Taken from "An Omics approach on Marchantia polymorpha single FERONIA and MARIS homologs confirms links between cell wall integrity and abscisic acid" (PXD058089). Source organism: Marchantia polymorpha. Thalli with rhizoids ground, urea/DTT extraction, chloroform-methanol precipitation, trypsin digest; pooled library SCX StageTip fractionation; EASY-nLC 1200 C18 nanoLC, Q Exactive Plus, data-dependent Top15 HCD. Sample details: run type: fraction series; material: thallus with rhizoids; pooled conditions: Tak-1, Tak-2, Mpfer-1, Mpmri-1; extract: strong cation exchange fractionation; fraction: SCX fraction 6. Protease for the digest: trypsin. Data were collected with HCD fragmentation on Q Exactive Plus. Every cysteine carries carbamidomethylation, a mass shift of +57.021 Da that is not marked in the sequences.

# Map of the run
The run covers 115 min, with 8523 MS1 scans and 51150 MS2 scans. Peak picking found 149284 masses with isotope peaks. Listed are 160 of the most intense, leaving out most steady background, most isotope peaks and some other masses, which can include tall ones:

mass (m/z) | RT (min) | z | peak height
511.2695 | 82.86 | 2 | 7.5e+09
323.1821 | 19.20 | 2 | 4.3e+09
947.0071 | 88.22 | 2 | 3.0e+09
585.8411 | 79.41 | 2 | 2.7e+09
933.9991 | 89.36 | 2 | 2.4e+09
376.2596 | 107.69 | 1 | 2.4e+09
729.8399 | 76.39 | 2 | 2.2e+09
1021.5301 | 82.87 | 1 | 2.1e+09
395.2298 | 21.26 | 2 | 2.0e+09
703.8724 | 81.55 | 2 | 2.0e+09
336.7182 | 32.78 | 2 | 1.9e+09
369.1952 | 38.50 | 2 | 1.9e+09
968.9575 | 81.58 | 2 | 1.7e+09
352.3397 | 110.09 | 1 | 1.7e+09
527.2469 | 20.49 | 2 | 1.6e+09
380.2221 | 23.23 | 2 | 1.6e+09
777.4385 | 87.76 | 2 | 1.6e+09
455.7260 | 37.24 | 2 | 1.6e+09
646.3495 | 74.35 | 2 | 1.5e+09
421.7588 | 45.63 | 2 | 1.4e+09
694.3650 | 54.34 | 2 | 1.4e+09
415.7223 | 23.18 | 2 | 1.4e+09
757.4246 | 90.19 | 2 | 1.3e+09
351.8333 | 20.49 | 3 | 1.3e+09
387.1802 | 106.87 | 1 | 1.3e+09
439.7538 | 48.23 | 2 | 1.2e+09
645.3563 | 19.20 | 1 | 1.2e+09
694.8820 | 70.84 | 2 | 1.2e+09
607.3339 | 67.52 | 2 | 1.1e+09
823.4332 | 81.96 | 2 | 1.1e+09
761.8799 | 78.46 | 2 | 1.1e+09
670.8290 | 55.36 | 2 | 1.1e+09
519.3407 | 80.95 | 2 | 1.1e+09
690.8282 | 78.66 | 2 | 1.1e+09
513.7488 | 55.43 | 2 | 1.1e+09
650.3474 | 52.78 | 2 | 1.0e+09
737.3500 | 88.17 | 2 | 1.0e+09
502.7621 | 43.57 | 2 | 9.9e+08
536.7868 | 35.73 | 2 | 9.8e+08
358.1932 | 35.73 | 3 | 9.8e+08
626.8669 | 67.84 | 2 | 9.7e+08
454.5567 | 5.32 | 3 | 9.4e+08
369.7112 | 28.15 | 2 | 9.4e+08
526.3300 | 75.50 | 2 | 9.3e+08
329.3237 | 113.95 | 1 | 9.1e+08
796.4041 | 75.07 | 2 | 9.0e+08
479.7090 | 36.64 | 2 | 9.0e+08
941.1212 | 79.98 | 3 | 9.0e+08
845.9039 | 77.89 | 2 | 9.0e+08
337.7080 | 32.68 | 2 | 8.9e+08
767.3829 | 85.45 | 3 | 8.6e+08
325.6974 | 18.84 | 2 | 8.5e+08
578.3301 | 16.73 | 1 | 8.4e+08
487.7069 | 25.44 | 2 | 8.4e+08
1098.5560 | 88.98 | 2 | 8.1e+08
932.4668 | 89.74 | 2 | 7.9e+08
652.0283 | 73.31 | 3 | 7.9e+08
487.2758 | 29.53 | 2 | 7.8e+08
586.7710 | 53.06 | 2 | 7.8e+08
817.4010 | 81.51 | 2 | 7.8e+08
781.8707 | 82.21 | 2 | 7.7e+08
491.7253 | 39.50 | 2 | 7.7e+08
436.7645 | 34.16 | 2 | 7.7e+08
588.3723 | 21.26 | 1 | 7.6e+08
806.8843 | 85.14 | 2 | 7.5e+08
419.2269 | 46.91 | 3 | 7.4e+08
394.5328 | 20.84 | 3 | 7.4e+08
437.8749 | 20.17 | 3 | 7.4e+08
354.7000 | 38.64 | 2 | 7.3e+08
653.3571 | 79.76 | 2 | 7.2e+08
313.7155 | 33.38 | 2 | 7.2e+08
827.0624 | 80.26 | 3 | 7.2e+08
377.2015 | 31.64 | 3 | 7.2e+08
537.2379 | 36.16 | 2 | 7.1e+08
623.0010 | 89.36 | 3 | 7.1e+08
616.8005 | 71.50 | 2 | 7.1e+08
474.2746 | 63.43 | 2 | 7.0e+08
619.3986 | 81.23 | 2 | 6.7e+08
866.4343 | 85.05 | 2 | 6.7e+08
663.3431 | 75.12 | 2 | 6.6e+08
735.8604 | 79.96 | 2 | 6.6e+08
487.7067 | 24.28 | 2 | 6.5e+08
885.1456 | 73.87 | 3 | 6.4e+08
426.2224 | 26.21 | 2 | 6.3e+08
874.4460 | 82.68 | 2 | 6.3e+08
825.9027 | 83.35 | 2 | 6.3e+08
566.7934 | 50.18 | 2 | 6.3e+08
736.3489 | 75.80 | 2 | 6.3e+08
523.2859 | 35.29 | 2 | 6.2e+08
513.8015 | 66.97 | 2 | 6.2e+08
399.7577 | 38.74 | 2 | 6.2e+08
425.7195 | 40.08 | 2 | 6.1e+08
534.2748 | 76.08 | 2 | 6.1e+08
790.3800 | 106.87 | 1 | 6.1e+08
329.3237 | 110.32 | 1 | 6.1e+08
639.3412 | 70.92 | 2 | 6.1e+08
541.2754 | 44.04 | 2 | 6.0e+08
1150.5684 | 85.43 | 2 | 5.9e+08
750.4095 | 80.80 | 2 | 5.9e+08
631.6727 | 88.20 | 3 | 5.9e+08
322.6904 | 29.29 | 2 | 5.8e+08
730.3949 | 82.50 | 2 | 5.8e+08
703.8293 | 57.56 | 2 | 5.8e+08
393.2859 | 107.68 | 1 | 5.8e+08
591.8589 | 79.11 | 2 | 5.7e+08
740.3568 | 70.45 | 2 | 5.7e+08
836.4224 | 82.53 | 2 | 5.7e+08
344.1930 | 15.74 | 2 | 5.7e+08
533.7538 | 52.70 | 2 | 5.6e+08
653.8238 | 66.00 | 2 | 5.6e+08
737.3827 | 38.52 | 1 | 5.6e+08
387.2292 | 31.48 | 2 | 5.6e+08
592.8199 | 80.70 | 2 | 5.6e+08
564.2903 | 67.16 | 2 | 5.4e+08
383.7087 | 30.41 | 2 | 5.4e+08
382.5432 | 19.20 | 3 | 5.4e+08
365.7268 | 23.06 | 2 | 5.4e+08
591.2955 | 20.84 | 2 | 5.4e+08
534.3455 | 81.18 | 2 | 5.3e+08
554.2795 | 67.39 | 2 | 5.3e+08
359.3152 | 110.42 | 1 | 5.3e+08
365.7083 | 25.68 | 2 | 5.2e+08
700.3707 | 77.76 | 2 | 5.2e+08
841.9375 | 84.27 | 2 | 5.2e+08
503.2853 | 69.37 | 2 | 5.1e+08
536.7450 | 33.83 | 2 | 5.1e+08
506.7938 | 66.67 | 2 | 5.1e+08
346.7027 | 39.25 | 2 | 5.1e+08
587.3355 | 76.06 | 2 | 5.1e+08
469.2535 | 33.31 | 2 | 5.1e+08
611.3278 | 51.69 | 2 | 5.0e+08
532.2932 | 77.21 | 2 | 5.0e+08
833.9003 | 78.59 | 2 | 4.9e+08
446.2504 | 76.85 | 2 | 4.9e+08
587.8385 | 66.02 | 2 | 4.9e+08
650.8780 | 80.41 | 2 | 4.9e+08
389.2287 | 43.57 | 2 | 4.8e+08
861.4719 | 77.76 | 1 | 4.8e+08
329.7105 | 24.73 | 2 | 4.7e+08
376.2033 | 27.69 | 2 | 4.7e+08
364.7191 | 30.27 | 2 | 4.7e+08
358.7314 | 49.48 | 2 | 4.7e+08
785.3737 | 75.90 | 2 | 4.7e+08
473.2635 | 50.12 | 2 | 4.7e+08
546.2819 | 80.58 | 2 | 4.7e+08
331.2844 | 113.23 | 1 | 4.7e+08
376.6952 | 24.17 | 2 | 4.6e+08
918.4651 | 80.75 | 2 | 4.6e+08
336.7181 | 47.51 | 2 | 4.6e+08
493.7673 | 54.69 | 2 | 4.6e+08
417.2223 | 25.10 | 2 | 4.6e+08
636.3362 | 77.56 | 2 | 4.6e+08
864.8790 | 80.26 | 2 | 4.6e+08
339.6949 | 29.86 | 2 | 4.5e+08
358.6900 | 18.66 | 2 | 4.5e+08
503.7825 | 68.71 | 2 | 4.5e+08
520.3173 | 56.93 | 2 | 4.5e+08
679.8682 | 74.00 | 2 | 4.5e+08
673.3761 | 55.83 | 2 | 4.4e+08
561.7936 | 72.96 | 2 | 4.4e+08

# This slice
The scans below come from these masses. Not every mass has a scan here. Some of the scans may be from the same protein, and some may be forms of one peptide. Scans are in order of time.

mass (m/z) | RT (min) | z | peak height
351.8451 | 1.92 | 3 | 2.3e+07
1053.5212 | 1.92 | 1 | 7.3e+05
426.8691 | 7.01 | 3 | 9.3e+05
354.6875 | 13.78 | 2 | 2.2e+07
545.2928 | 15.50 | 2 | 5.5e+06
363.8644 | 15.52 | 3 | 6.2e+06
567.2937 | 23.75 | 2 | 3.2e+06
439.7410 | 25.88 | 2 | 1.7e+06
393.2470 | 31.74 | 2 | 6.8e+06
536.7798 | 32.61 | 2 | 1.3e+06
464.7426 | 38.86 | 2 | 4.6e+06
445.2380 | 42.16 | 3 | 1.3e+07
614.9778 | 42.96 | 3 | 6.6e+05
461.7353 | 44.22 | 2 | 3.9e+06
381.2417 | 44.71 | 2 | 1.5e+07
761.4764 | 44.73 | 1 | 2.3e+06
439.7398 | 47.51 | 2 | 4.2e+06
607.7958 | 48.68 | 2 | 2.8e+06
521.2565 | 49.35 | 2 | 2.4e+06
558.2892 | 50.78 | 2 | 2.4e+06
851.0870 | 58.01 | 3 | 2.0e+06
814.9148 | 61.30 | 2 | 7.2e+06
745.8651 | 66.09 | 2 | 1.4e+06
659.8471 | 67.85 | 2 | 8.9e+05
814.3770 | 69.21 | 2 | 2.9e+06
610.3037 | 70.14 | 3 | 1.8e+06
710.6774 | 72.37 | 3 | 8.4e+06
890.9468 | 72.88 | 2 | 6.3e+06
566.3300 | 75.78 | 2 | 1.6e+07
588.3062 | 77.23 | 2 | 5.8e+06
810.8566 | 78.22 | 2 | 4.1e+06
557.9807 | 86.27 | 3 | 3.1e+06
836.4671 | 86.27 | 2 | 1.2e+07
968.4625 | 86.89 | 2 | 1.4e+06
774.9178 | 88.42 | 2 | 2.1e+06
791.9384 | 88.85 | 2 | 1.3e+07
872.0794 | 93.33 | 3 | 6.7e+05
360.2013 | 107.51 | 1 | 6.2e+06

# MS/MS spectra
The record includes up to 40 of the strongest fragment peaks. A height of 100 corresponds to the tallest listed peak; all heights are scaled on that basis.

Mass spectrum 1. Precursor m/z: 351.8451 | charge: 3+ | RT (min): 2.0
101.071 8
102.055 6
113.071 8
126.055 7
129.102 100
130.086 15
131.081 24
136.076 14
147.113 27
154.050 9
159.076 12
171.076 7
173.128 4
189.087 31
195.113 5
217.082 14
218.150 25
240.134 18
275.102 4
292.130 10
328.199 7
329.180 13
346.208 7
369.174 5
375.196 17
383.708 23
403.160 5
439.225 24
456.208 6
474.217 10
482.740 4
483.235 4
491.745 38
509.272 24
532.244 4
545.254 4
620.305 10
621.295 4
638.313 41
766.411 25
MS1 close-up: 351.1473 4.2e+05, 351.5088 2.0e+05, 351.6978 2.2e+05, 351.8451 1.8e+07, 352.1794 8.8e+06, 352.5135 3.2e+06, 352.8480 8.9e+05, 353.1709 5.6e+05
Best hit: ASEKEYQAK (secure)
Peak assignments: 101.071 imm(Q), 102.055 imm(E), 129.102 y1-18, 130.086 y1-17, 131.081 a2, 136.076 imm(Y), 147.113 y1, 159.076 b2, 189.087 internal-SE-28, 217.082 internal-SE, 218.150 y2, 292.130 internal-YQ, 328.199 y3-18, 329.180 y3-17, 346.208 y3, 375.196 y6-17^2+, 383.708 y6^2+, 439.225 y7-18^2+, 474.217 internal-SEKE, 482.740 y8-18^2+, 483.235 y8-17^2+, 491.745 y8^2+, 509.272 y4, 545.254 b5, 620.305 y5-18, 638.313 y5, 766.411 y6

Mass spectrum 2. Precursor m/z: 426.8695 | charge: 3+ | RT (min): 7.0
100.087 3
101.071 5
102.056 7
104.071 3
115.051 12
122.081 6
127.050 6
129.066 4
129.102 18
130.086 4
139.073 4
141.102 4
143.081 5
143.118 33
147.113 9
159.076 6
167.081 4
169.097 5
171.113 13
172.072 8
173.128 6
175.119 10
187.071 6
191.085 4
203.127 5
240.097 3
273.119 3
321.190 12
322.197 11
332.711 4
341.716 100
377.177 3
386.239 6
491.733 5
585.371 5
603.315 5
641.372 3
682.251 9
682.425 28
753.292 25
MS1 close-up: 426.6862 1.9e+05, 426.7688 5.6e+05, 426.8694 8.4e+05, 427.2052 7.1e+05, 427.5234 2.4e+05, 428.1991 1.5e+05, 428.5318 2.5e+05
Best hit: unassigned

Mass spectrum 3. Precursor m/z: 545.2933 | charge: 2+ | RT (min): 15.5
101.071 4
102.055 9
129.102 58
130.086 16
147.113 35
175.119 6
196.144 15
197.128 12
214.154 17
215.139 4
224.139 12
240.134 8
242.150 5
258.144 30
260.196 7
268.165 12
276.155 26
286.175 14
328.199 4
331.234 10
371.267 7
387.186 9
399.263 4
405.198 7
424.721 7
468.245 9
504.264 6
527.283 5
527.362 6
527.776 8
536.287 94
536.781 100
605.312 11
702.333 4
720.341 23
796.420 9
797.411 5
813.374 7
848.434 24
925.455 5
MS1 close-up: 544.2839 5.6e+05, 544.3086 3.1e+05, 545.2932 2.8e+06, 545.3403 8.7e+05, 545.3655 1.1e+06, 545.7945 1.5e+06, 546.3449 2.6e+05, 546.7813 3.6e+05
Best hit: QLKDTVEEK (secure)
Peak assignments: 101.071 a1, 102.055 imm(E), 129.102 y1-18, 130.086 y1-17, 147.113 y1, 214.154 a2, 224.139 b2-18, 242.150 b2, 258.144 y2-18, 276.155 y2, 387.186 y3-18, 405.198 y3, 424.721 y7^2+, 468.245 b4-17, 504.264 y4, 536.287 precursor-18^2+, 536.781 precursor-17^2+, 605.312 y5, 702.333 y6-18, 720.341 y6, 796.420 b7-18, 848.434 y7, 925.455 b8-18

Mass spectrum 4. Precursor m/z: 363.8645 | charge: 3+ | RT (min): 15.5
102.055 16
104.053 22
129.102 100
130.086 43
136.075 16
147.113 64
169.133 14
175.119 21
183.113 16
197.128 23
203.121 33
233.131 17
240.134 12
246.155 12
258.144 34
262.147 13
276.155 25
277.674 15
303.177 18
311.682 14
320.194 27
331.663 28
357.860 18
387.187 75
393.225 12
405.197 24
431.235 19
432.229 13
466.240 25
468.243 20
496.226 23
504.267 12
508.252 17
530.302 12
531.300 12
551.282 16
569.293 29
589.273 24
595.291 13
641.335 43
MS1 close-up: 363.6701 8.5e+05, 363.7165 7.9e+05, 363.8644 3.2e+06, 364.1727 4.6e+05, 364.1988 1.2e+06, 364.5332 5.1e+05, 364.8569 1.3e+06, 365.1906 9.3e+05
The same neutral mass as scan 3, in a different charge state and at about the same time. Shared peaks include scan 3's y1, y2, y3 and y4.
Best hit: QLKDTVEEK (secure)
Peak assignments: 102.055 imm(E), 129.102 y1-18, 130.086 y1-17, 147.113 y1, 258.144 y2-18, 276.155 y2, 357.860 precursor-18^3+, 387.187 y3-18, 405.197 y3, 468.243 b4-17, 504.267 y4, 569.293 b5-17

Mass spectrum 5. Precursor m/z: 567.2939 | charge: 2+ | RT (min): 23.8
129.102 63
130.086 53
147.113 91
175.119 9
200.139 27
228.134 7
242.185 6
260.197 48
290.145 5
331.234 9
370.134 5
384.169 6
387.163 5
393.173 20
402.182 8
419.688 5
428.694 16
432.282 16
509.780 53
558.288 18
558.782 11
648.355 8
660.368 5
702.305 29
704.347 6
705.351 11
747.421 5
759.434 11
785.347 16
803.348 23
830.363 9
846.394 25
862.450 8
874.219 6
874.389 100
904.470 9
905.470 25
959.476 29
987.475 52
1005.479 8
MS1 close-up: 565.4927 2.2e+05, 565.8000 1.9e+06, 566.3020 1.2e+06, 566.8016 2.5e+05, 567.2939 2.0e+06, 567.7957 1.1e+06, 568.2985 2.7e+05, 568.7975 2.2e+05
Best hit: DRDVSETALK (secure)
Peak assignments: 129.102 y1-18, 130.086 y1-17, 147.113 y1, 242.185 y2-18, 260.197 y2, 331.234 y3, 370.134 b3-17, 387.163 b3, 393.173 b7-18^2+, 402.182 b7^2+, 428.694 b8-18^2+, 432.282 y4, 509.780 y9^2+, 558.288 precursor-18^2+, 558.782 precursor-17^2+, 648.355 y6, 702.305 b6, 747.421 y7, 785.347 b7-18, 803.348 b7, 846.394 a8, 862.450 y8, 874.389 b8, 959.476 a9, 987.475 b9

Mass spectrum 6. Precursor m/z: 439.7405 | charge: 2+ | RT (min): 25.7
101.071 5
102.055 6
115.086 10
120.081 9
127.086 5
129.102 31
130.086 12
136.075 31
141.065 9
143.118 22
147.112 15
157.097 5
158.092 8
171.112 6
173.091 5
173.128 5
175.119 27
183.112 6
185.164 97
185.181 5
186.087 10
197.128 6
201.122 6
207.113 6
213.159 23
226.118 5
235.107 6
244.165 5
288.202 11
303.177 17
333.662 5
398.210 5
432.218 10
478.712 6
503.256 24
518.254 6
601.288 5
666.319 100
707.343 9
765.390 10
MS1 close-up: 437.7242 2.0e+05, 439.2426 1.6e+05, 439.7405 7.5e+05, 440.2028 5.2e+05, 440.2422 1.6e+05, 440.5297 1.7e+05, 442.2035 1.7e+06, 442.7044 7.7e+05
Best hit: LVYAEQR (probable)
Peak assignments: 101.071 imm(Q), 102.055 imm(E), 136.075 imm(Y), 158.092 y1-17, 175.119 y1, 185.164 a2, 207.113 internal-YA-28, 213.159 b2, 235.107 internal-YA, 303.177 y2, 333.662 y5^2+, 432.218 y3, 503.256 y4, 666.319 y5, 765.390 y6

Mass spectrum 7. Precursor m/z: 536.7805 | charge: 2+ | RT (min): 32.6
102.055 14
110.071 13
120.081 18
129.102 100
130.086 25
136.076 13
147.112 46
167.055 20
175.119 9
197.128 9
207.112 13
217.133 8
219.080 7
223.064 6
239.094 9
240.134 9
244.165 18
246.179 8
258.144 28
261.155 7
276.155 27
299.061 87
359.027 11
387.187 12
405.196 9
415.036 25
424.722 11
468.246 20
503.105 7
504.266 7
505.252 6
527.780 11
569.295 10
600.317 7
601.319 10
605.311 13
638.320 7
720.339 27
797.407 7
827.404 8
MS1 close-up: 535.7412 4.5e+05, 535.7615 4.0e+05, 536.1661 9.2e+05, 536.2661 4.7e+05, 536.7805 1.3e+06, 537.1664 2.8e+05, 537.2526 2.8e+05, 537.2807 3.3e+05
Against scan 4, this peptide measures about 17.03 Da lighter. The peaks in common include that scan's y1, y2, y3 and y4.
Best hit: [-17.0265]-QLKDTVEEK (secure)
Peak assignments: 102.055 imm(E), 129.102 y1-18, 130.086 y1-17, 147.112 y1, 197.128 a2, 207.112 b2-18, 258.144 y2-18, 276.155 y2, 387.187 y3-18, 405.196 y3, 424.722 y7^2+, 468.246 b4, 504.266 y4, 527.780 precursor-18^2+, 569.295 b5, 605.311 y5, 720.339 y6, 797.407 b7

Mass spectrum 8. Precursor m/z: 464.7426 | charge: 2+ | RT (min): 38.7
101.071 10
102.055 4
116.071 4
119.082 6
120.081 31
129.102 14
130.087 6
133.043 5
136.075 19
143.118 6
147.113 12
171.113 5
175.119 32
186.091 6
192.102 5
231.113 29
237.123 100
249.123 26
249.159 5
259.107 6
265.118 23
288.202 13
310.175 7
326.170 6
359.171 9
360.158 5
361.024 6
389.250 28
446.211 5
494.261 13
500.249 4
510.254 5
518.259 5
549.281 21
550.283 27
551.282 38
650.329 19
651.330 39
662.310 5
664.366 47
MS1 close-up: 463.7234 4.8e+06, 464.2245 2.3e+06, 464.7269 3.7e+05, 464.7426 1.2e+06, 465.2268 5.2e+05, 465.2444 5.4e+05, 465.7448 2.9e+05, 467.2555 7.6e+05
Best hit: TYLGPSYK (secure)
Peak assignments: 129.102 y1-18, 130.087 y1-17, 136.075 imm(Y), 143.118 internal-LG-28, 147.113 y1, 171.113 internal-LG, 237.123 a2, 265.118 b2, 310.175 y2, 494.261 y4, 551.282 y5, 664.366 y6

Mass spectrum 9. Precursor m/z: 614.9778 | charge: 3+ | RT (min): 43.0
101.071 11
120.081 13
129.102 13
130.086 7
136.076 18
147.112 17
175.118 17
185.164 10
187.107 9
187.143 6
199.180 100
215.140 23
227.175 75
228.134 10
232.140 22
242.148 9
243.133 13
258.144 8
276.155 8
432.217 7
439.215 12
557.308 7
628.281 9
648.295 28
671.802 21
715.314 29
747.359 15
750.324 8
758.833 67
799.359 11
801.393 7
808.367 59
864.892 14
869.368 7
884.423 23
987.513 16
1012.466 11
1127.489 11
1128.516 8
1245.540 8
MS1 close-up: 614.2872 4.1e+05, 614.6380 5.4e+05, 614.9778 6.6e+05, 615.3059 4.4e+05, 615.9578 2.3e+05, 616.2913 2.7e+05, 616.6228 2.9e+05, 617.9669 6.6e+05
Best hit: LLVSSSQDGAHVSEAEGR selected as M+1 (probable)
Peak assignments: 101.071 imm(Q), 175.118 y1, 187.107 internal-VS, 199.180 a2, 227.175 b2, 232.140 y2, 432.217 y4, 628.281 y12^2+, 648.295 y6, 671.802 y13^2+, 715.314 y14^2+, 747.359 y7, 750.324 y15-17^2+, 758.833 y15^2+, 799.359 y16-18^2+, 808.367 y16^2+, 884.423 y8, 1012.466 y10, 1127.489 y11

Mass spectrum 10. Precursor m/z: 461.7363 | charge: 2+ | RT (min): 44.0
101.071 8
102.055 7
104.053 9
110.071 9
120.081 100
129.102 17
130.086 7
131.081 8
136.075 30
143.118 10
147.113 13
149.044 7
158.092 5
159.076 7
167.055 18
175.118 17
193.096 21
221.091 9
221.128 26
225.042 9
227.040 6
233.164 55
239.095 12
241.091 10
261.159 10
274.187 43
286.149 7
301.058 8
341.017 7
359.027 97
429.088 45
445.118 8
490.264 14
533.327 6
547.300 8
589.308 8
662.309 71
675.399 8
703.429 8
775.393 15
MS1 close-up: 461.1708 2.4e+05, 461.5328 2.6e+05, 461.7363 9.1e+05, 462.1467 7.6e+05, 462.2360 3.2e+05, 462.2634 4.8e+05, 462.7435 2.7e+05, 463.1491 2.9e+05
Best hit: FLGDTDVR (secure)
Peak assignments: 120.081 imm(F), 158.092 y1-17, 175.118 y1, 233.164 a2, 261.159 b2, 274.187 y2, 490.264 y4, 662.309 y6, 775.393 y7

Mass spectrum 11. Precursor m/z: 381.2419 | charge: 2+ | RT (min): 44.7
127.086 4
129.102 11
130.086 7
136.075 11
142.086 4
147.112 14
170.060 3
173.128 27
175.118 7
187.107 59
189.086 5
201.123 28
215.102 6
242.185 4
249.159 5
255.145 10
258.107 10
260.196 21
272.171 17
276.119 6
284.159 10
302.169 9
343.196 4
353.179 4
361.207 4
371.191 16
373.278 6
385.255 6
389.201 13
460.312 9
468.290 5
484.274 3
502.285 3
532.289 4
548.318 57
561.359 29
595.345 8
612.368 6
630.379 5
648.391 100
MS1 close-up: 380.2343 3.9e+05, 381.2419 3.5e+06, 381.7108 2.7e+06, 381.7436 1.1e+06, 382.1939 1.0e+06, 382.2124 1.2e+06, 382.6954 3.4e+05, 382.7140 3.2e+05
Best hit: ISTSLLK (secure)
Peak assignments: 129.102 y1-18, 130.086 y1-17, 147.112 y1, 173.128 a2, 189.086 internal-ST, 201.123 b2, 242.185 y2-18, 258.107 internal-STS-18, 260.196 y2, 276.119 internal-STS, 284.159 b3-18, 302.169 b3, 361.207 a4, 371.191 b4-18, 373.278 y3, 389.201 b4, 460.312 y4, 484.274 b5-18, 502.285 b5, 561.359 y5, 630.379 y6-18, 648.391 y6

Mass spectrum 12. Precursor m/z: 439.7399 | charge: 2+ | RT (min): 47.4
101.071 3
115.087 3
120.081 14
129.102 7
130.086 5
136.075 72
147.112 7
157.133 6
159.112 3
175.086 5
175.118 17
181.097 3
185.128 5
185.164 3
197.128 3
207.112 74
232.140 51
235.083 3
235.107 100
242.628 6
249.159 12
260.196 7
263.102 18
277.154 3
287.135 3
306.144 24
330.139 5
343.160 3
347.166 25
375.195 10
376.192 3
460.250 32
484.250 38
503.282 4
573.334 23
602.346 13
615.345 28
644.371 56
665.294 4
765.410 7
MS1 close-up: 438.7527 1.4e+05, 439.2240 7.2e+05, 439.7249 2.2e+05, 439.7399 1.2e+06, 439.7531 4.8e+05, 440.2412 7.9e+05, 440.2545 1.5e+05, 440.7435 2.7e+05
Best hit: AYALIN[+0.9840]GR (secure)
Peak assignments: 136.075 imm(Y), 157.133 internal-AL-28, 175.118 y1, 185.128 internal-AL, 207.112 a2, 232.140 y2, 235.107 b2, 306.144 b3, 330.139 y3-17, 347.166 y3, 460.250 y4, 573.334 y5, 644.371 y6

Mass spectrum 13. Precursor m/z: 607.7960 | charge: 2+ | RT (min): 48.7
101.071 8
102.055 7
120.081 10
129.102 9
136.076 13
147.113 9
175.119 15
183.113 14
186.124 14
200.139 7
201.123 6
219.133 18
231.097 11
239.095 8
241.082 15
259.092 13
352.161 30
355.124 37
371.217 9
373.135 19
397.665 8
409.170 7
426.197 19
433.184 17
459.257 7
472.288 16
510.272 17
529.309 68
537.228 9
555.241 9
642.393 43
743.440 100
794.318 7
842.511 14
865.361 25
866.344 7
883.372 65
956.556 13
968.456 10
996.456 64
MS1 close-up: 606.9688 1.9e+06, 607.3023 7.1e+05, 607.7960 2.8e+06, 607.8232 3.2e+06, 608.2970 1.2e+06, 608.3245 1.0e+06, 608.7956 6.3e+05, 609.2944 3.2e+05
Best hit: AHLENCSALIS (uncertain)
Peak assignments: 102.055 imm(E), 201.123 y2-18, 219.133 y2, 397.665 b7-18^2+, 433.184 b8-18^2+, 794.318 b7-18, 865.361 b8-18, 866.344 b8-17, 883.372 b8, 968.456 a9, 996.456 b9
Probably co-isolated: EENVTLGPTVR (2+), giving 175.119 y1, 259.092 b2, 373.135 b3, 472.288 y4, 529.309 y5, 642.393 y6, 743.440 y7, 842.511 y8, 956.556 y9

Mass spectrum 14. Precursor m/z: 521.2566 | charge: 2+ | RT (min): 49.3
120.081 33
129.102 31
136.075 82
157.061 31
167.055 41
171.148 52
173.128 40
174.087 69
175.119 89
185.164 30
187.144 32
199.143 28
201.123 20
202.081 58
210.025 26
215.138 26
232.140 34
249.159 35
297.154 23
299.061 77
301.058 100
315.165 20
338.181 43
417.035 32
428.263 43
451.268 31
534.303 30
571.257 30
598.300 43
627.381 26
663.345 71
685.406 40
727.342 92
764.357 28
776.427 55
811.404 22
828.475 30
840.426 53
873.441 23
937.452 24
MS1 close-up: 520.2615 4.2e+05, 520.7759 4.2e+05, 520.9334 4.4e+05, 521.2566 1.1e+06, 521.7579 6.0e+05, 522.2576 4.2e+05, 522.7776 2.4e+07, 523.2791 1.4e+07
Best hit: NSLEM[+15.9949]IYR (secure)
Peak assignments: 136.075 imm(Y), 174.087 a2, 175.119 y1, 202.081 b2, 297.154 b3-18, 315.165 b3, 338.181 y2, 451.268 y3, 534.303 y4-64, 598.300 y4, 663.345 y5-64, 727.342 y5, 776.427 y6-64, 840.426 y6

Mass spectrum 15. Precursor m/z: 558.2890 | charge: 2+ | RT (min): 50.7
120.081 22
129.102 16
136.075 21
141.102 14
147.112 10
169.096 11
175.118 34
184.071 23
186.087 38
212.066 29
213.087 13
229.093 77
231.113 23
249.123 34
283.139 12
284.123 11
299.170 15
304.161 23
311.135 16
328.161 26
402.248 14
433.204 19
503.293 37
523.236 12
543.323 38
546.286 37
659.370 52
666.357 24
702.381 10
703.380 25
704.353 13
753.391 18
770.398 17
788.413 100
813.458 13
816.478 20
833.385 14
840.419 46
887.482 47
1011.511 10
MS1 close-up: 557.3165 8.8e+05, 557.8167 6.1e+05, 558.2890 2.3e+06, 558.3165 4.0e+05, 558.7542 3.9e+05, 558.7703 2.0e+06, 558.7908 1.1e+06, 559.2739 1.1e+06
Best hit: NNVELLEER (secure)
Peak assignments: 175.118 y1, 212.066 b2-17, 229.093 b2, 304.161 y2, 311.135 b3-17, 328.161 b3, 433.204 y3, 546.286 y4, 659.370 y5, 770.398 y6-18, 788.413 y6, 887.482 y7
Probably co-isolated: EFSSYTLNR (2+), giving 402.248 y3, 503.293 y4, 666.357 y5, 753.391 y6, 840.419 y7

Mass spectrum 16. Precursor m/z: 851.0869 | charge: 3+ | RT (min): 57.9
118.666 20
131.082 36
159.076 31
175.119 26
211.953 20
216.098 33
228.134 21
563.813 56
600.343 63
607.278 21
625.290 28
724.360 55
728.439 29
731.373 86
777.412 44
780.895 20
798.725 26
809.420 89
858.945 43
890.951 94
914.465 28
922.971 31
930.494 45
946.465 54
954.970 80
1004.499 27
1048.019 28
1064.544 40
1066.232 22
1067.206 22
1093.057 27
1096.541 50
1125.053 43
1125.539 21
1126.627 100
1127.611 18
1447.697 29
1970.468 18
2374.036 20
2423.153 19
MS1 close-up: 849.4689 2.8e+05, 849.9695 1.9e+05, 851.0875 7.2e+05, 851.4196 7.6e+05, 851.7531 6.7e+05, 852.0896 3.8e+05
Best hit: SAGSGPSVQYGISSM[+15.9949]PVSDKPTQVR (secure)
Peak assignments: 131.082 a2, 159.076 b2, 175.119 y1, 216.098 b3, 228.134 internal-VQ, 563.813 y10^2+, 600.343 y5, 625.290 b8-18, 724.360 y13^2+, 728.439 y6, 777.412 y15-64^2+, 780.895 y14^2+, 809.420 y15^2+, 858.945 y16-64^2+, 890.951 y16^2+, 922.971 y17-64^2+, 930.494 y8, 946.465 y17-17^2+, 954.970 y17^2+, 1004.499 y18^2+, 1048.019 y19^2+, 1064.544 y20-64^2+, 1093.057 y21-64^2+, 1096.541 y20^2+, 1125.053 y21^2+, 1126.627 y10, 1447.697 y13

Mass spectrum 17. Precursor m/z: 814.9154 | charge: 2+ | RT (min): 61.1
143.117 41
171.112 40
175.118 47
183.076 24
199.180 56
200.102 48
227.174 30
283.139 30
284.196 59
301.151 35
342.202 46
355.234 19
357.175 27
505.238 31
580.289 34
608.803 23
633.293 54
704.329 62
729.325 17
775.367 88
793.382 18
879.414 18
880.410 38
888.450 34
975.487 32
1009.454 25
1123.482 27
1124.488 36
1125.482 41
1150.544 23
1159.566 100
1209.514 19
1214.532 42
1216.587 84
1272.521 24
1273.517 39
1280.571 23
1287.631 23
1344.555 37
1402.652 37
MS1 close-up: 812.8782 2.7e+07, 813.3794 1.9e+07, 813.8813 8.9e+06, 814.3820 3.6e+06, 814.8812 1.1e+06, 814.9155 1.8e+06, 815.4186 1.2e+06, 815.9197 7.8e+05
Best hit: ILDAGPSSLAAGAGGSER (secure)
Peak assignments: 175.118 y1, 199.180 a2, 200.102 internal-AAG, 227.174 b2, 342.202 b3, 357.175 internal-LDAG, 505.238 y5, 580.289 y13^2+, 608.803 y14^2+, 633.293 y7, 704.329 y8, 775.367 y9, 888.450 y10, 975.487 y11, 1159.566 y13, 1216.587 y14, 1287.631 y15, 1402.652 y16

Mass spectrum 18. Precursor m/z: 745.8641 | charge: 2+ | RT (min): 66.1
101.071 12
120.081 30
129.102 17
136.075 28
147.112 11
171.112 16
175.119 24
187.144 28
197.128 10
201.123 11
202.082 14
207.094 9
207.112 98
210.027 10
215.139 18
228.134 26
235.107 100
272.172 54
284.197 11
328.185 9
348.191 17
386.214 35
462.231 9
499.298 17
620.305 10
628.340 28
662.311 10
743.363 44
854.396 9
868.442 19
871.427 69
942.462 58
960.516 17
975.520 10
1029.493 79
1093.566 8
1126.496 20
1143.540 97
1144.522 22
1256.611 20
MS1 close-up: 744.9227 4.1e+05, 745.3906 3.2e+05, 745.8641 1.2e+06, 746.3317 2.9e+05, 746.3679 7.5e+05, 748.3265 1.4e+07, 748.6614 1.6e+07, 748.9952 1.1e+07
Best hit: SFINSAQDEINPR (secure)
Peak assignments: 101.071 imm(Q), 120.081 imm(F), 175.119 y1, 202.082 internal-NS, 207.112 a2, 228.134 internal-IN, 235.107 b2, 272.172 y2, 348.191 b3, 386.214 y3, 462.231 b4, 499.298 y4, 620.305 b6, 628.340 y5, 743.363 y6, 854.396 y7-17, 871.427 y7, 942.462 y8, 1029.493 y9, 1143.540 y10, 1256.611 y11

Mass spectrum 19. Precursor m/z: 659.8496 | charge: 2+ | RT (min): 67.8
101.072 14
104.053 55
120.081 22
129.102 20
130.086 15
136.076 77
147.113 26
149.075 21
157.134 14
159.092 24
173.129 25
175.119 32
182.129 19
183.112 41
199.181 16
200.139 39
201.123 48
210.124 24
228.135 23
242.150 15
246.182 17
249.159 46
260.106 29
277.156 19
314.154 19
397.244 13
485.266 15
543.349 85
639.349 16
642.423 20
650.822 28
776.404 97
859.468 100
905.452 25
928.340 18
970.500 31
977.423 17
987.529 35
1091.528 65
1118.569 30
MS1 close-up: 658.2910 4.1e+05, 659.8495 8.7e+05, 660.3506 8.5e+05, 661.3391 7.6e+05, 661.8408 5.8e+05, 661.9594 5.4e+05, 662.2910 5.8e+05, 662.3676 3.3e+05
Best hit: VTMQGCVPSLVK (secure)
Peak assignments: 101.072 imm(Q), 104.053 imm(M), 129.102 y1-18, 130.086 y1-17, 147.113 y1, 173.129 a2, 183.112 b2-18, 201.123 b2, 246.182 y2, 260.106 internal-MQ, 314.154 b3-18, 397.244 internal-VPSL, 485.266 y9-18^2+, 543.349 y5, 642.423 y6, 859.468 y8, 970.500 y9-17, 987.529 y9, 1118.569 y10

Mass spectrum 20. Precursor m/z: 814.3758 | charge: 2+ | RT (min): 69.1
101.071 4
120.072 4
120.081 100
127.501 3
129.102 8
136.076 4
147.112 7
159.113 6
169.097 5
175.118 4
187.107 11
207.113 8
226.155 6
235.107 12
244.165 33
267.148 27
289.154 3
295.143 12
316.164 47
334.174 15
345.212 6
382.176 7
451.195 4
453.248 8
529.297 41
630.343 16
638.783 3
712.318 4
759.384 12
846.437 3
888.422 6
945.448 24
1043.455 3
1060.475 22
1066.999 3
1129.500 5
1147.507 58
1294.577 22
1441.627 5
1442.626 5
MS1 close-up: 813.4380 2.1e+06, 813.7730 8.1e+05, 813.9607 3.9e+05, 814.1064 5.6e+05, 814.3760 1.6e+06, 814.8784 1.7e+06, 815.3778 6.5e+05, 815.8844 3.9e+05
Best hit: VSFFSDGEETPSTPK (secure)
Peak assignments: 120.081 imm(F), 129.102 y1-18, 147.112 y1, 159.113 a2, 169.097 b2-18, 187.107 b2, 207.113 internal-SF-28, 226.155 y2-18, 235.107 internal-SF, 244.165 y2, 267.148 internal-FF-28, 295.143 internal-FF, 316.164 b3-18, 334.174 b3, 345.212 y3, 382.176 internal-SFF, 529.297 y5, 630.343 y6, 638.783 y12-18^2+, 712.318 y13-18^2+, 759.384 y7, 888.422 y8, 945.448 y9, 1043.455 y10-17, 1060.475 y10, 1129.500 y11-18, 1147.507 y11, 1294.577 y12

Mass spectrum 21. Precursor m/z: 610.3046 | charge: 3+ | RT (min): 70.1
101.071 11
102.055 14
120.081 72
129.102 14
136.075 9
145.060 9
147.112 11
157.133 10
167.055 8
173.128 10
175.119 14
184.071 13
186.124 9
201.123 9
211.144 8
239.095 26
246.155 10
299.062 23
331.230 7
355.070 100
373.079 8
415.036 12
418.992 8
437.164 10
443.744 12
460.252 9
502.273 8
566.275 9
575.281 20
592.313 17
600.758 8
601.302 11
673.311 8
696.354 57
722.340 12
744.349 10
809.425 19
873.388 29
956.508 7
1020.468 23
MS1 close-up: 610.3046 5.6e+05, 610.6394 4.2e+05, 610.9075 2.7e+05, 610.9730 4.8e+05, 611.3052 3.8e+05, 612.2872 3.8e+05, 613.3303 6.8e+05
Best hit: KTEEQGAEFISYDALK (probable)
Peak assignments: 101.071 imm(Q), 102.055 imm(E), 120.081 imm(F), 129.102 y1-18, 136.075 imm(Y), 147.112 y1, 331.230 y3, 437.164 internal-SYDA, 673.311 b6, 696.354 y6, 744.349 b7, 809.425 y7, 873.388 b8, 956.508 y8, 1020.468 b9

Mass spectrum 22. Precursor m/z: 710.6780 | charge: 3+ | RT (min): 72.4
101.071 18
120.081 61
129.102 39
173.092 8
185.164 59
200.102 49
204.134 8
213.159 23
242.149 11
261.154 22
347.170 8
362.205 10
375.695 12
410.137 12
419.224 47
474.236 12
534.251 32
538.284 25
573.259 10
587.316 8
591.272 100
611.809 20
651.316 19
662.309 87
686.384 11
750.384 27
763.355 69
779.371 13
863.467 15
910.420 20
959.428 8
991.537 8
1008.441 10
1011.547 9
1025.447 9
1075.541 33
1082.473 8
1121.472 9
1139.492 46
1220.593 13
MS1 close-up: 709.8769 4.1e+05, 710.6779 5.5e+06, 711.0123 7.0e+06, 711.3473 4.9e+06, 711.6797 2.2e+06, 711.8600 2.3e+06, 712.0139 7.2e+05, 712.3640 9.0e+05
Best hit: VIKDFM[+15.9949]IQGGDFTAGN[+0.9840]GTGGK (secure)
Peak assignments: 101.071 imm(Q), 120.081 imm(F), 129.102 y1-18, 173.092 y4-17^2+, 185.164 a2, 204.134 y2, 213.159 b2, 242.149 internal-IQ, 261.154 y3, 362.205 y4, 375.695 b6^2+, 410.137 internal-DFM[+15.9949], 419.224 y5, 534.251 y6, 573.259 y7-18, 591.272 y7, 662.309 y8, 686.384 b6-64, 750.384 b6, 763.355 y9, 863.467 b7, 910.420 y10, 959.428 y19^2+, 1025.447 y11, 1082.473 y12, 1121.472 y13-18, 1139.492 y13, 1220.593 b11

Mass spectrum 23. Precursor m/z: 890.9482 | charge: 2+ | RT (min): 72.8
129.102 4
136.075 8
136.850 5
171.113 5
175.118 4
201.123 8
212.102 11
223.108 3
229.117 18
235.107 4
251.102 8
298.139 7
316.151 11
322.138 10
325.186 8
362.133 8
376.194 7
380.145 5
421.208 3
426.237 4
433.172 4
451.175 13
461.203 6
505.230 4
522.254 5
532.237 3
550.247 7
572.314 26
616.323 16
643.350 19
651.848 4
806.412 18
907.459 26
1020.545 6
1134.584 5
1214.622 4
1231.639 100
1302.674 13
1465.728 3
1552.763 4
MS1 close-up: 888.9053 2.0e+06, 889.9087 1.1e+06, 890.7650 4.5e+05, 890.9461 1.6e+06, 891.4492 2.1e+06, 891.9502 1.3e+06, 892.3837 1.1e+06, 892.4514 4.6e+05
Best hit: VESYAPNLTYAPVGSGR (secure)
Peak assignments: 136.075 imm(Y), 175.118 y1, 201.123 a2, 212.102 internal-PN, 223.108 internal-SY-28, 229.117 b2, 235.107 internal-YA, 251.102 internal-SY, 298.139 b3-18, 316.151 b3, 322.138 internal-SYA, 325.186 internal-PNL, 362.133 internal-ESY-18, 376.194 y4, 380.145 internal-ESY, 461.203 b4-18, 522.254 a5, 532.237 b5-18, 550.247 b5, 572.314 y6, 616.323 y12^2+, 643.350 y7, 651.848 y13^2+, 806.412 y8, 907.459 y9, 1020.545 y10, 1134.584 y11, 1214.622 y12-17, 1231.639 y12, 1302.674 y13, 1465.728 y14, 1552.763 y15

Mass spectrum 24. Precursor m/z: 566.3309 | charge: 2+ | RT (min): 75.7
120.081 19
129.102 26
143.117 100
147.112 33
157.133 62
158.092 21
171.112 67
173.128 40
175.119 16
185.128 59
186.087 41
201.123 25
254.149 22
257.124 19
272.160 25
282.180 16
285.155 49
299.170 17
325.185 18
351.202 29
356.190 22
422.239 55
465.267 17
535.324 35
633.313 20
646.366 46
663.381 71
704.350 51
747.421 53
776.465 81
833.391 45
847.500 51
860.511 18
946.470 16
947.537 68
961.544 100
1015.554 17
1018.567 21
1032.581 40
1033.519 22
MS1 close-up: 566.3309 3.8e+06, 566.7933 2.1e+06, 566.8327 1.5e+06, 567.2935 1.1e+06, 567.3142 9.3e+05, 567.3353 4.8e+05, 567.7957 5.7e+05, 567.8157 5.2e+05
Best hit: VANALQIAGFK (secure)
Peak assignments: 120.081 imm(F), 129.102 y1-18, 143.117 a2, 147.112 y1, 157.133 internal-AL-28, 158.092 internal-AN-28, 171.112 b2, 185.128 internal-AL, 186.087 internal-AN, 257.124 internal-ANA, 285.155 b3, 299.170 internal-NAL, 351.202 y3, 356.190 b4, 422.239 y4, 535.324 y5, 663.381 y6, 776.465 y7, 847.500 y8, 961.544 y9, 1015.554 y10-17, 1032.581 y10
Probably co-isolated: VSLEACVQAR (2+), giving 175.119 y1, 633.313 y5, 704.350 y6, 833.391 y7, 946.470 y8

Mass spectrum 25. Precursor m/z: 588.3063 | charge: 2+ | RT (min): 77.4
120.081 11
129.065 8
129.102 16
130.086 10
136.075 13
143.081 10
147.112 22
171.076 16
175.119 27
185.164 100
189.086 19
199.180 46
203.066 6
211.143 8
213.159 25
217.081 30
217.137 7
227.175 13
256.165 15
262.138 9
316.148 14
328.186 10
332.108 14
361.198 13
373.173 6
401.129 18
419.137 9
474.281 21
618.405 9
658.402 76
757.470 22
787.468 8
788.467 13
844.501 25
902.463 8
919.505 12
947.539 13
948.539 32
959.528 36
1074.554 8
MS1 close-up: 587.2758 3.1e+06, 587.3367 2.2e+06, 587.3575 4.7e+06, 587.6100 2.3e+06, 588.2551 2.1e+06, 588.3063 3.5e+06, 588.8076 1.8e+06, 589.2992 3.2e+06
Best hit: TDDSVAIIWR (secure)
Peak assignments: 175.119 y1, 189.086 a2, 199.180 internal-II-28, 203.066 internal-DS, 217.081 b2, 227.175 internal-II, 332.108 b3, 361.198 y2, 373.173 internal-DSVA, 401.129 b4-18, 419.137 b4, 474.281 y3, 658.402 y5, 757.470 y6, 844.501 y7, 959.528 y8, 1074.554 y9

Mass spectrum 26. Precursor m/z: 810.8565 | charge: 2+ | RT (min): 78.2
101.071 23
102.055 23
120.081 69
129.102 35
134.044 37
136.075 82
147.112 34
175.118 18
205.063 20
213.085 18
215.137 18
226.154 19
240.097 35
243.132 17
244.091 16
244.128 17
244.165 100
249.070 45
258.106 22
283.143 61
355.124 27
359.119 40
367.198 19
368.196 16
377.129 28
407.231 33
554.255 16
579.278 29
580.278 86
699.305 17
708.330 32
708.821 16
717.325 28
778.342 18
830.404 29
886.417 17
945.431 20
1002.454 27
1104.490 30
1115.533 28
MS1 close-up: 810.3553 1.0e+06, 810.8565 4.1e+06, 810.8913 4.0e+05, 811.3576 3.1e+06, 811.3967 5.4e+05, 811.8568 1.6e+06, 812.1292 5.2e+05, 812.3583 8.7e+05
Best hit: FYDKYIDGLEQDD (secure)
Peak assignments: 101.071 imm(Q), 102.055 imm(E), 120.081 imm(F), 134.044 y1, 136.075 imm(Y), 215.137 internal-LE-28, 240.097 internal-EQ-18, 243.132 internal-LE, 244.091 internal-QD, 244.128 internal-DK, 249.070 y2, 258.106 internal-EQ, 283.143 a2, 359.119 y3-18, 377.129 y3, 554.255 b4, 699.305 b5-18, 717.325 b5, 830.404 b6, 945.431 b7, 1002.454 b8, 1115.533 b9

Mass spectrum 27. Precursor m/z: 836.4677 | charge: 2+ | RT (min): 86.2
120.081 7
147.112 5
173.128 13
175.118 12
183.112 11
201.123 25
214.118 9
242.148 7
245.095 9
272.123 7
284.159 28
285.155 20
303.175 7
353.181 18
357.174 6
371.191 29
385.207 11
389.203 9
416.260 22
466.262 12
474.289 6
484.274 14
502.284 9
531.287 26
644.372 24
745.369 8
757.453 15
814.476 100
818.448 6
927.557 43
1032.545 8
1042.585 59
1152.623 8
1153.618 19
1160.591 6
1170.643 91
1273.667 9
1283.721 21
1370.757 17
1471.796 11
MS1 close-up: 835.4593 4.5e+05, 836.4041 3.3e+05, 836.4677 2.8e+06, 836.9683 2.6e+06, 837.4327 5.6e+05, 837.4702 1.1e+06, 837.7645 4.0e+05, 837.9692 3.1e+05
Best hit: VTTSIQDIGLLDLQR (secure)
Peak assignments: 173.128 a2, 175.118 y1, 183.112 b2-18, 201.123 b2, 242.148 internal-IQ, 284.159 b3-18, 303.175 y2, 357.174 internal-IQD, 371.191 b4-18, 389.203 b4, 416.260 y3, 474.289 a5, 484.274 b5-18, 502.284 b5, 531.287 y4, 644.372 y5, 745.369 b7, 757.453 y6, 814.476 y7, 927.557 y8, 1042.585 y9, 1152.623 y10-18, 1153.618 y10-17, 1170.643 y10, 1283.721 y11, 1370.757 y12, 1471.796 y13

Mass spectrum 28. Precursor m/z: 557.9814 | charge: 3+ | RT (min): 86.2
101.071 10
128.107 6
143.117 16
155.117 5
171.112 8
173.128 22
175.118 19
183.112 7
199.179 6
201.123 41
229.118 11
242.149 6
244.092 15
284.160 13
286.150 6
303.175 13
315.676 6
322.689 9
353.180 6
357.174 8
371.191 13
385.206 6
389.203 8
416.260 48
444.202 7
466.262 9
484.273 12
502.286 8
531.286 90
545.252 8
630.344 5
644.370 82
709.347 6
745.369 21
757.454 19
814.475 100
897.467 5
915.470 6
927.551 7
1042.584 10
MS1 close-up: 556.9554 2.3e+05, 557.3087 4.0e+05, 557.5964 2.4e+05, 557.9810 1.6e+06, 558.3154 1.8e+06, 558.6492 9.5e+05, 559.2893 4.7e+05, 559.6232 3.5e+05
The same neutral mass as scan 27, in a different charge state and at about the same time. Recurring here: scan 27's y2, y3, y4, y5, y6, y7, y8 and y9.
Best hit: VTTSIQDIGLLDLQR (secure)
Peak assignments: 101.071 imm(Q), 143.117 internal-IG-28, 171.112 internal-IG, 173.128 a2, 175.118 y1, 183.112 b2-18, 201.123 b2, 229.118 internal-DI, 242.149 internal-IQ, 244.092 internal-QD, 284.160 b3-18, 286.150 y2-17, 303.175 y2, 322.689 y5^2+, 357.174 internal-IQD, 371.191 b4-18, 389.203 b4, 416.260 y3, 484.273 b5-18, 502.286 b5, 531.286 y4, 630.344 b6, 644.370 y5, 745.369 b7, 757.454 y6, 814.475 y7, 897.467 b9-18, 915.470 b9, 927.551 y8, 1042.584 y9

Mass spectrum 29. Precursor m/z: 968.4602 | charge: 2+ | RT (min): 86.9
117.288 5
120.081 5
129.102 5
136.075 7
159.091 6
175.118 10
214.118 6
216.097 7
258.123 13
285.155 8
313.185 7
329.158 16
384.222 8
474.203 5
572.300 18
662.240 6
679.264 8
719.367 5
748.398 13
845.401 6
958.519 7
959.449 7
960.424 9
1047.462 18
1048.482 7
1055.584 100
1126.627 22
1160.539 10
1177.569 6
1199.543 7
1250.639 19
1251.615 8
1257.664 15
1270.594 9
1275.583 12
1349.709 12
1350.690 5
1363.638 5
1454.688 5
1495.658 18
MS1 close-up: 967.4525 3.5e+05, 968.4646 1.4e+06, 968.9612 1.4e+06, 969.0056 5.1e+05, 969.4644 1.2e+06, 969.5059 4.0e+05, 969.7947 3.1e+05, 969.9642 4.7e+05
Best hit: TNYDNAMAPPLPESFLR (probable)
Peak assignments: 120.081 imm(F), 136.075 imm(Y), 175.118 y1, 216.097 b2, 662.240 b6-17, 679.264 b6, 748.398 y6, 959.449 precursor-18^2+, 1055.584 y9, 1126.627 y10, 1257.664 y11

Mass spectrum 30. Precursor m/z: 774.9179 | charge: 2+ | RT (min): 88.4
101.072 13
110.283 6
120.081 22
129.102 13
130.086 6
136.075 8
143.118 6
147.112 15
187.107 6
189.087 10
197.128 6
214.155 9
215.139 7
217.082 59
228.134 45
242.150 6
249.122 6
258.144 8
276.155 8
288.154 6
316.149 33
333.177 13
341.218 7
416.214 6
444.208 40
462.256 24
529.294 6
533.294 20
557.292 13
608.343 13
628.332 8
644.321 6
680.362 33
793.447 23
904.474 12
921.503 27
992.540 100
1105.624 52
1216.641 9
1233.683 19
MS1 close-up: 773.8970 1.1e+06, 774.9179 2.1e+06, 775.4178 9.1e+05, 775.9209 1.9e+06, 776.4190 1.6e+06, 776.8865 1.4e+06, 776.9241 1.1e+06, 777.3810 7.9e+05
Best hit: TDVQIAQIFASVEK (secure)
Peak assignments: 101.072 imm(Q), 120.081 imm(F), 129.102 y1-18, 130.086 y1-17, 147.112 y1, 187.107 internal-SV, 189.087 a2, 214.155 internal-QI-28, 217.082 b2, 228.134 internal-VQ, 242.150 internal-QI, 258.144 y2-18, 276.155 y2, 288.154 a3, 316.149 b3, 341.218 internal-VQI, 416.214 a4, 444.208 b4, 462.256 y4, 529.294 a5, 533.294 y5, 557.292 b5, 608.343 y11-18^2+, 628.332 b6, 680.362 y6, 793.447 y7, 904.474 y8-17, 921.503 y8, 992.540 y9, 1105.624 y10, 1233.683 y11

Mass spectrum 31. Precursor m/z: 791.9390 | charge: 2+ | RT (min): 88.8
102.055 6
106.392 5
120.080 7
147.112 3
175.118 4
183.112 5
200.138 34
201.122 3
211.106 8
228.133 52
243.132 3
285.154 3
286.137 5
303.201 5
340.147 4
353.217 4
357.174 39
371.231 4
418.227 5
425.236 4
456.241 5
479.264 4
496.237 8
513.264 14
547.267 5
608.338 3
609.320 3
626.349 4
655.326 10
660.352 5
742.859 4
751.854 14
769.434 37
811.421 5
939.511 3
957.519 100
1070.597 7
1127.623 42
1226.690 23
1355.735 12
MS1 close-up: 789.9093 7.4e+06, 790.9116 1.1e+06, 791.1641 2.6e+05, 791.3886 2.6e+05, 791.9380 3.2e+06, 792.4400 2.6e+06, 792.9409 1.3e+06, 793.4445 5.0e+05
Best hit: NLEVGIPSLLEDGVK (secure)
Peak assignments: 102.055 imm(E), 147.112 y1, 183.112 internal-SL-18, 200.138 a2, 201.122 internal-SL, 211.106 b2-17, 228.133 b2, 243.132 internal-LE, 286.137 internal-EVG, 303.201 y3, 340.147 b3-17, 357.174 b3, 418.227 y4, 456.241 b4, 479.264 y9^2+, 496.237 b5-17, 513.264 b5, 547.267 y5, 608.338 b6-18, 609.320 b6-17, 626.349 b6, 655.326 internal-PSLLED, 660.352 y6, 939.511 y9-18, 957.519 y9, 1070.597 y10, 1127.623 y11, 1226.690 y12, 1355.735 y13

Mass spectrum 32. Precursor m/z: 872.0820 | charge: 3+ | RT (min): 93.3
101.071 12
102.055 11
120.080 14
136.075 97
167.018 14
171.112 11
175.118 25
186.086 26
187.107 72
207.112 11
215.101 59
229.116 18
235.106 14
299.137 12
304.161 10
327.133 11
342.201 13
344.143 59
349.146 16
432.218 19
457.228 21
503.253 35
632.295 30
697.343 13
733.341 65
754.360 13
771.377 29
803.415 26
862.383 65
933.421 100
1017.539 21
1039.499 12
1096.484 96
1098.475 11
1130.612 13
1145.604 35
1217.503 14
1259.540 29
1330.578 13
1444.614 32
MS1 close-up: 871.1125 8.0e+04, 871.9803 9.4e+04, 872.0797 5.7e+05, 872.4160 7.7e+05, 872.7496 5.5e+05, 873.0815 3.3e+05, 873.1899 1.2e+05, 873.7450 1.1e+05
Best hit: DVELSNLQSALGQYYAETEAQER (secure)
Peak assignments: 101.071 imm(Q), 102.055 imm(E), 136.075 imm(Y), 171.112 internal-LG, 175.118 y1, 186.086 internal-GQ, 187.107 a2, 207.112 internal-YA-28, 215.101 b2, 229.116 internal-VE, 235.106 internal-YA, 299.137 internal-YY-28, 304.161 y2, 327.133 internal-YY, 342.201 internal-VEL, 344.143 b3, 349.146 internal-GQY, 432.218 y3, 457.228 b4, 503.253 y4, 632.295 y5, 733.341 y6, 754.360 b7-17, 771.377 b7, 862.383 y7, 933.421 y8, 1039.499 b10-18, 1096.484 y9, 1259.540 y10, 1444.614 y12

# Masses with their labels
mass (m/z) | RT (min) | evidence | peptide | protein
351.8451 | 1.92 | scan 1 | ASEKEYQAK | Peptidyl-prolyl cis-trans isomerase (A0A176VMJ6)
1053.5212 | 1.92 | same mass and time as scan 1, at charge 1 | ASEKEYQAK | Peptidyl-prolyl cis-trans isomerase (A0A176VMJ6)
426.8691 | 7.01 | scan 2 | unassigned | -
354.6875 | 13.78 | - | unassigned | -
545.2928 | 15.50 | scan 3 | QLKDTVEEK | Uncharacterized protein (A0A176W5Z5)
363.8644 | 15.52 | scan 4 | QLKDTVEEK | Uncharacterized protein (A0A176W5Z5)
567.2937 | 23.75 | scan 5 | DRDVSETALK | GRIP domain-containing protein (A0AAF6BPG4)
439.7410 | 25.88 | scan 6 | LVYAEQR | GRIP domain-containing protein (A0AAF6BPG4)
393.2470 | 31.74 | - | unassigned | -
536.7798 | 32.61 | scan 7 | [-17.0265]-QLKDTVEEK | Uncharacterized protein (A0A176W5Z5)
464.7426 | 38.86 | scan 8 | TYLGPSYK | AMP-dependent synthetase/ligase domain-containing protein (A0A176VUG2)
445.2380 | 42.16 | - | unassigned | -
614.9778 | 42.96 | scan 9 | LLVSSSQDGAHVSEAEGR selected as M+1 | GRIP domain-containing protein (A0AAF6BPG4)
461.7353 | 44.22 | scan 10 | FLGDTDVR | Nucleoporin autopeptidase (A0A176W5L6)
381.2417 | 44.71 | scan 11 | ISTSLLK | AMP-dependent synthetase/ligase domain-containing protein (A0A176VUG2)
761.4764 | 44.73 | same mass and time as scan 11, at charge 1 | ISTSLLK | AMP-dependent synthetase/ligase domain-containing protein (A0A176VUG2)
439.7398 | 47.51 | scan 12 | AYALIN[+0.9840]GR | Glycosyltransferase (A0AAF6BAQ0)
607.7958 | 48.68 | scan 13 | AHLENCSALIS (uncertain) | Glycosyltransferase (A0AAF6BAQ0), if the peptide is right
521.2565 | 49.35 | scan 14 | NSLEM[+15.9949]IYR | Carboxypeptidase (A0A176VF02)
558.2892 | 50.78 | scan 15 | NNVELLEER | GRIP domain-containing protein (A0AAF6BPG4)
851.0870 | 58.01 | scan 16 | SAGSGPSVQYGISSM[+15.9949]PVSDKPTQVR | Nucleoporin autopeptidase (A0A176W5L6)
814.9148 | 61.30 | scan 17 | ILDAGPSSLAAGAGGSER | Glycosyltransferase (A0AAF6BAQ0)
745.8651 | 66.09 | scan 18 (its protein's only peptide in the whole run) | SFINSAQDEINPR | TMPIT-like protein (A0A176VQG6) (rests on one peptide)
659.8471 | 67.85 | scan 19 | VTMQGCVPSLVK | AMP-dependent synthetase/ligase domain-containing protein (A0A176VUG2)
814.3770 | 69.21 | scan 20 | VSFFSDGEETPSTPK | Nucleoporin autopeptidase (A0A176W5L6)
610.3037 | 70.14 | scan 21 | KTEEQGAEFISYDALK | Nucleoporin autopeptidase (A0A176W5L6)
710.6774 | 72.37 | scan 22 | VIKDFM[+15.9949]IQGGDFTAGN[+0.9840]GTGGK | Peptidyl-prolyl cis-trans isomerase (A0A176VMJ6)
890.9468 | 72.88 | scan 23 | VESYAPNLTYAPVGSGR | Uncharacterized protein (A0A176W5Z5)
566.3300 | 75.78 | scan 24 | VANALQIAGFK | AMP-dependent synthetase/ligase domain-containing protein (A0A176VUG2)
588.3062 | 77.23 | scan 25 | TDDSVAIIWR | AMP-dependent synthetase/ligase domain-containing protein (A0A176VUG2)
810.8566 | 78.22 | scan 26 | FYDKYIDGLEQDD | Uncharacterized protein (A0A176W5Z5)
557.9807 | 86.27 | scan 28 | VTTSIQDIGLLDLQR | AMP-dependent synthetase/ligase domain-containing protein (A0A176VUG2)
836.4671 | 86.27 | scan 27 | VTTSIQDIGLLDLQR | AMP-dependent synthetase/ligase domain-containing protein (A0A176VUG2)
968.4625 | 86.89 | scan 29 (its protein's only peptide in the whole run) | TNYDNAMAPPLPESFLR | Fe2OG dioxygenase domain-containing protein (A0AAF6BPY7) (rests on one peptide)
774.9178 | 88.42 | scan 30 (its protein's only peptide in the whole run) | TDVQIAQIFASVEK | ABC transporter domain-containing protein (A0A176VC73) (rests on one peptide)
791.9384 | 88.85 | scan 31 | NLEVGIPSLLEDGVK | Carboxypeptidase (A0A176VF02)
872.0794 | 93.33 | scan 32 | DVELSNLQSALGQYYAETEAQER | GRIP domain-containing protein (A0AAF6BPG4)
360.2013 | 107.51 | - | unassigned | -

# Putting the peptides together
- Scans 1 and 22: 2 peptides of Peptidyl-prolyl cis-trans isomerase (AXG93_2024s1080, A0A176VMJ6). These scans cover residues 101-109 and 164-184 of its 274 residues.
- Scans 3, 4, 7, 23 and 26: 3 peptides of Uncharacterized protein (AXG93_115s1880, A0A176W5Z5). These scans cover residues 181-197, 244-252 and 314-326 of its 326 residues.
- Scans 5, 6, 9, 15 and 32: 5 peptides of GRIP domain-containing protein (Mp_6g07280, A0AAF6BPG4). These scans cover residues 113-130, 275-284, 331-339, 504-526 and 566-572 of its 848 residues.
- Scans 8, 11, 19, 24, 25, 27 and 28: 6 peptides of AMP-dependent synthetase/ligase domain-containing protein (AXG93_333s1060, A0A176VUG2). These scans cover residues 5-19, 52-58, 110-117, 191-200, 224-234 and 449-460 of its 733 residues.
- Scans 10, 16, 20 and 21: 4 peptides of Nucleoporin autopeptidase (AXG93_2490s1180, A0A176W5L6). These scans cover residues 645-669, 701-715, 904-911 and 980-995 of its 1932 residues.
- Scans 12 and 17: 2 peptides of Glycosyltransferase (Mp_4g17000, A0AAF6BAQ0). These scans cover residues 89-106 and 259-266 of its 523 residues. Scan 13 may belong here too.
- Scans 14 and 31: 2 peptides of Carboxypeptidase (AXG93_1040s1480, A0A176VF02). These scans cover residues 395-409 and 484-491 of its 560 residues.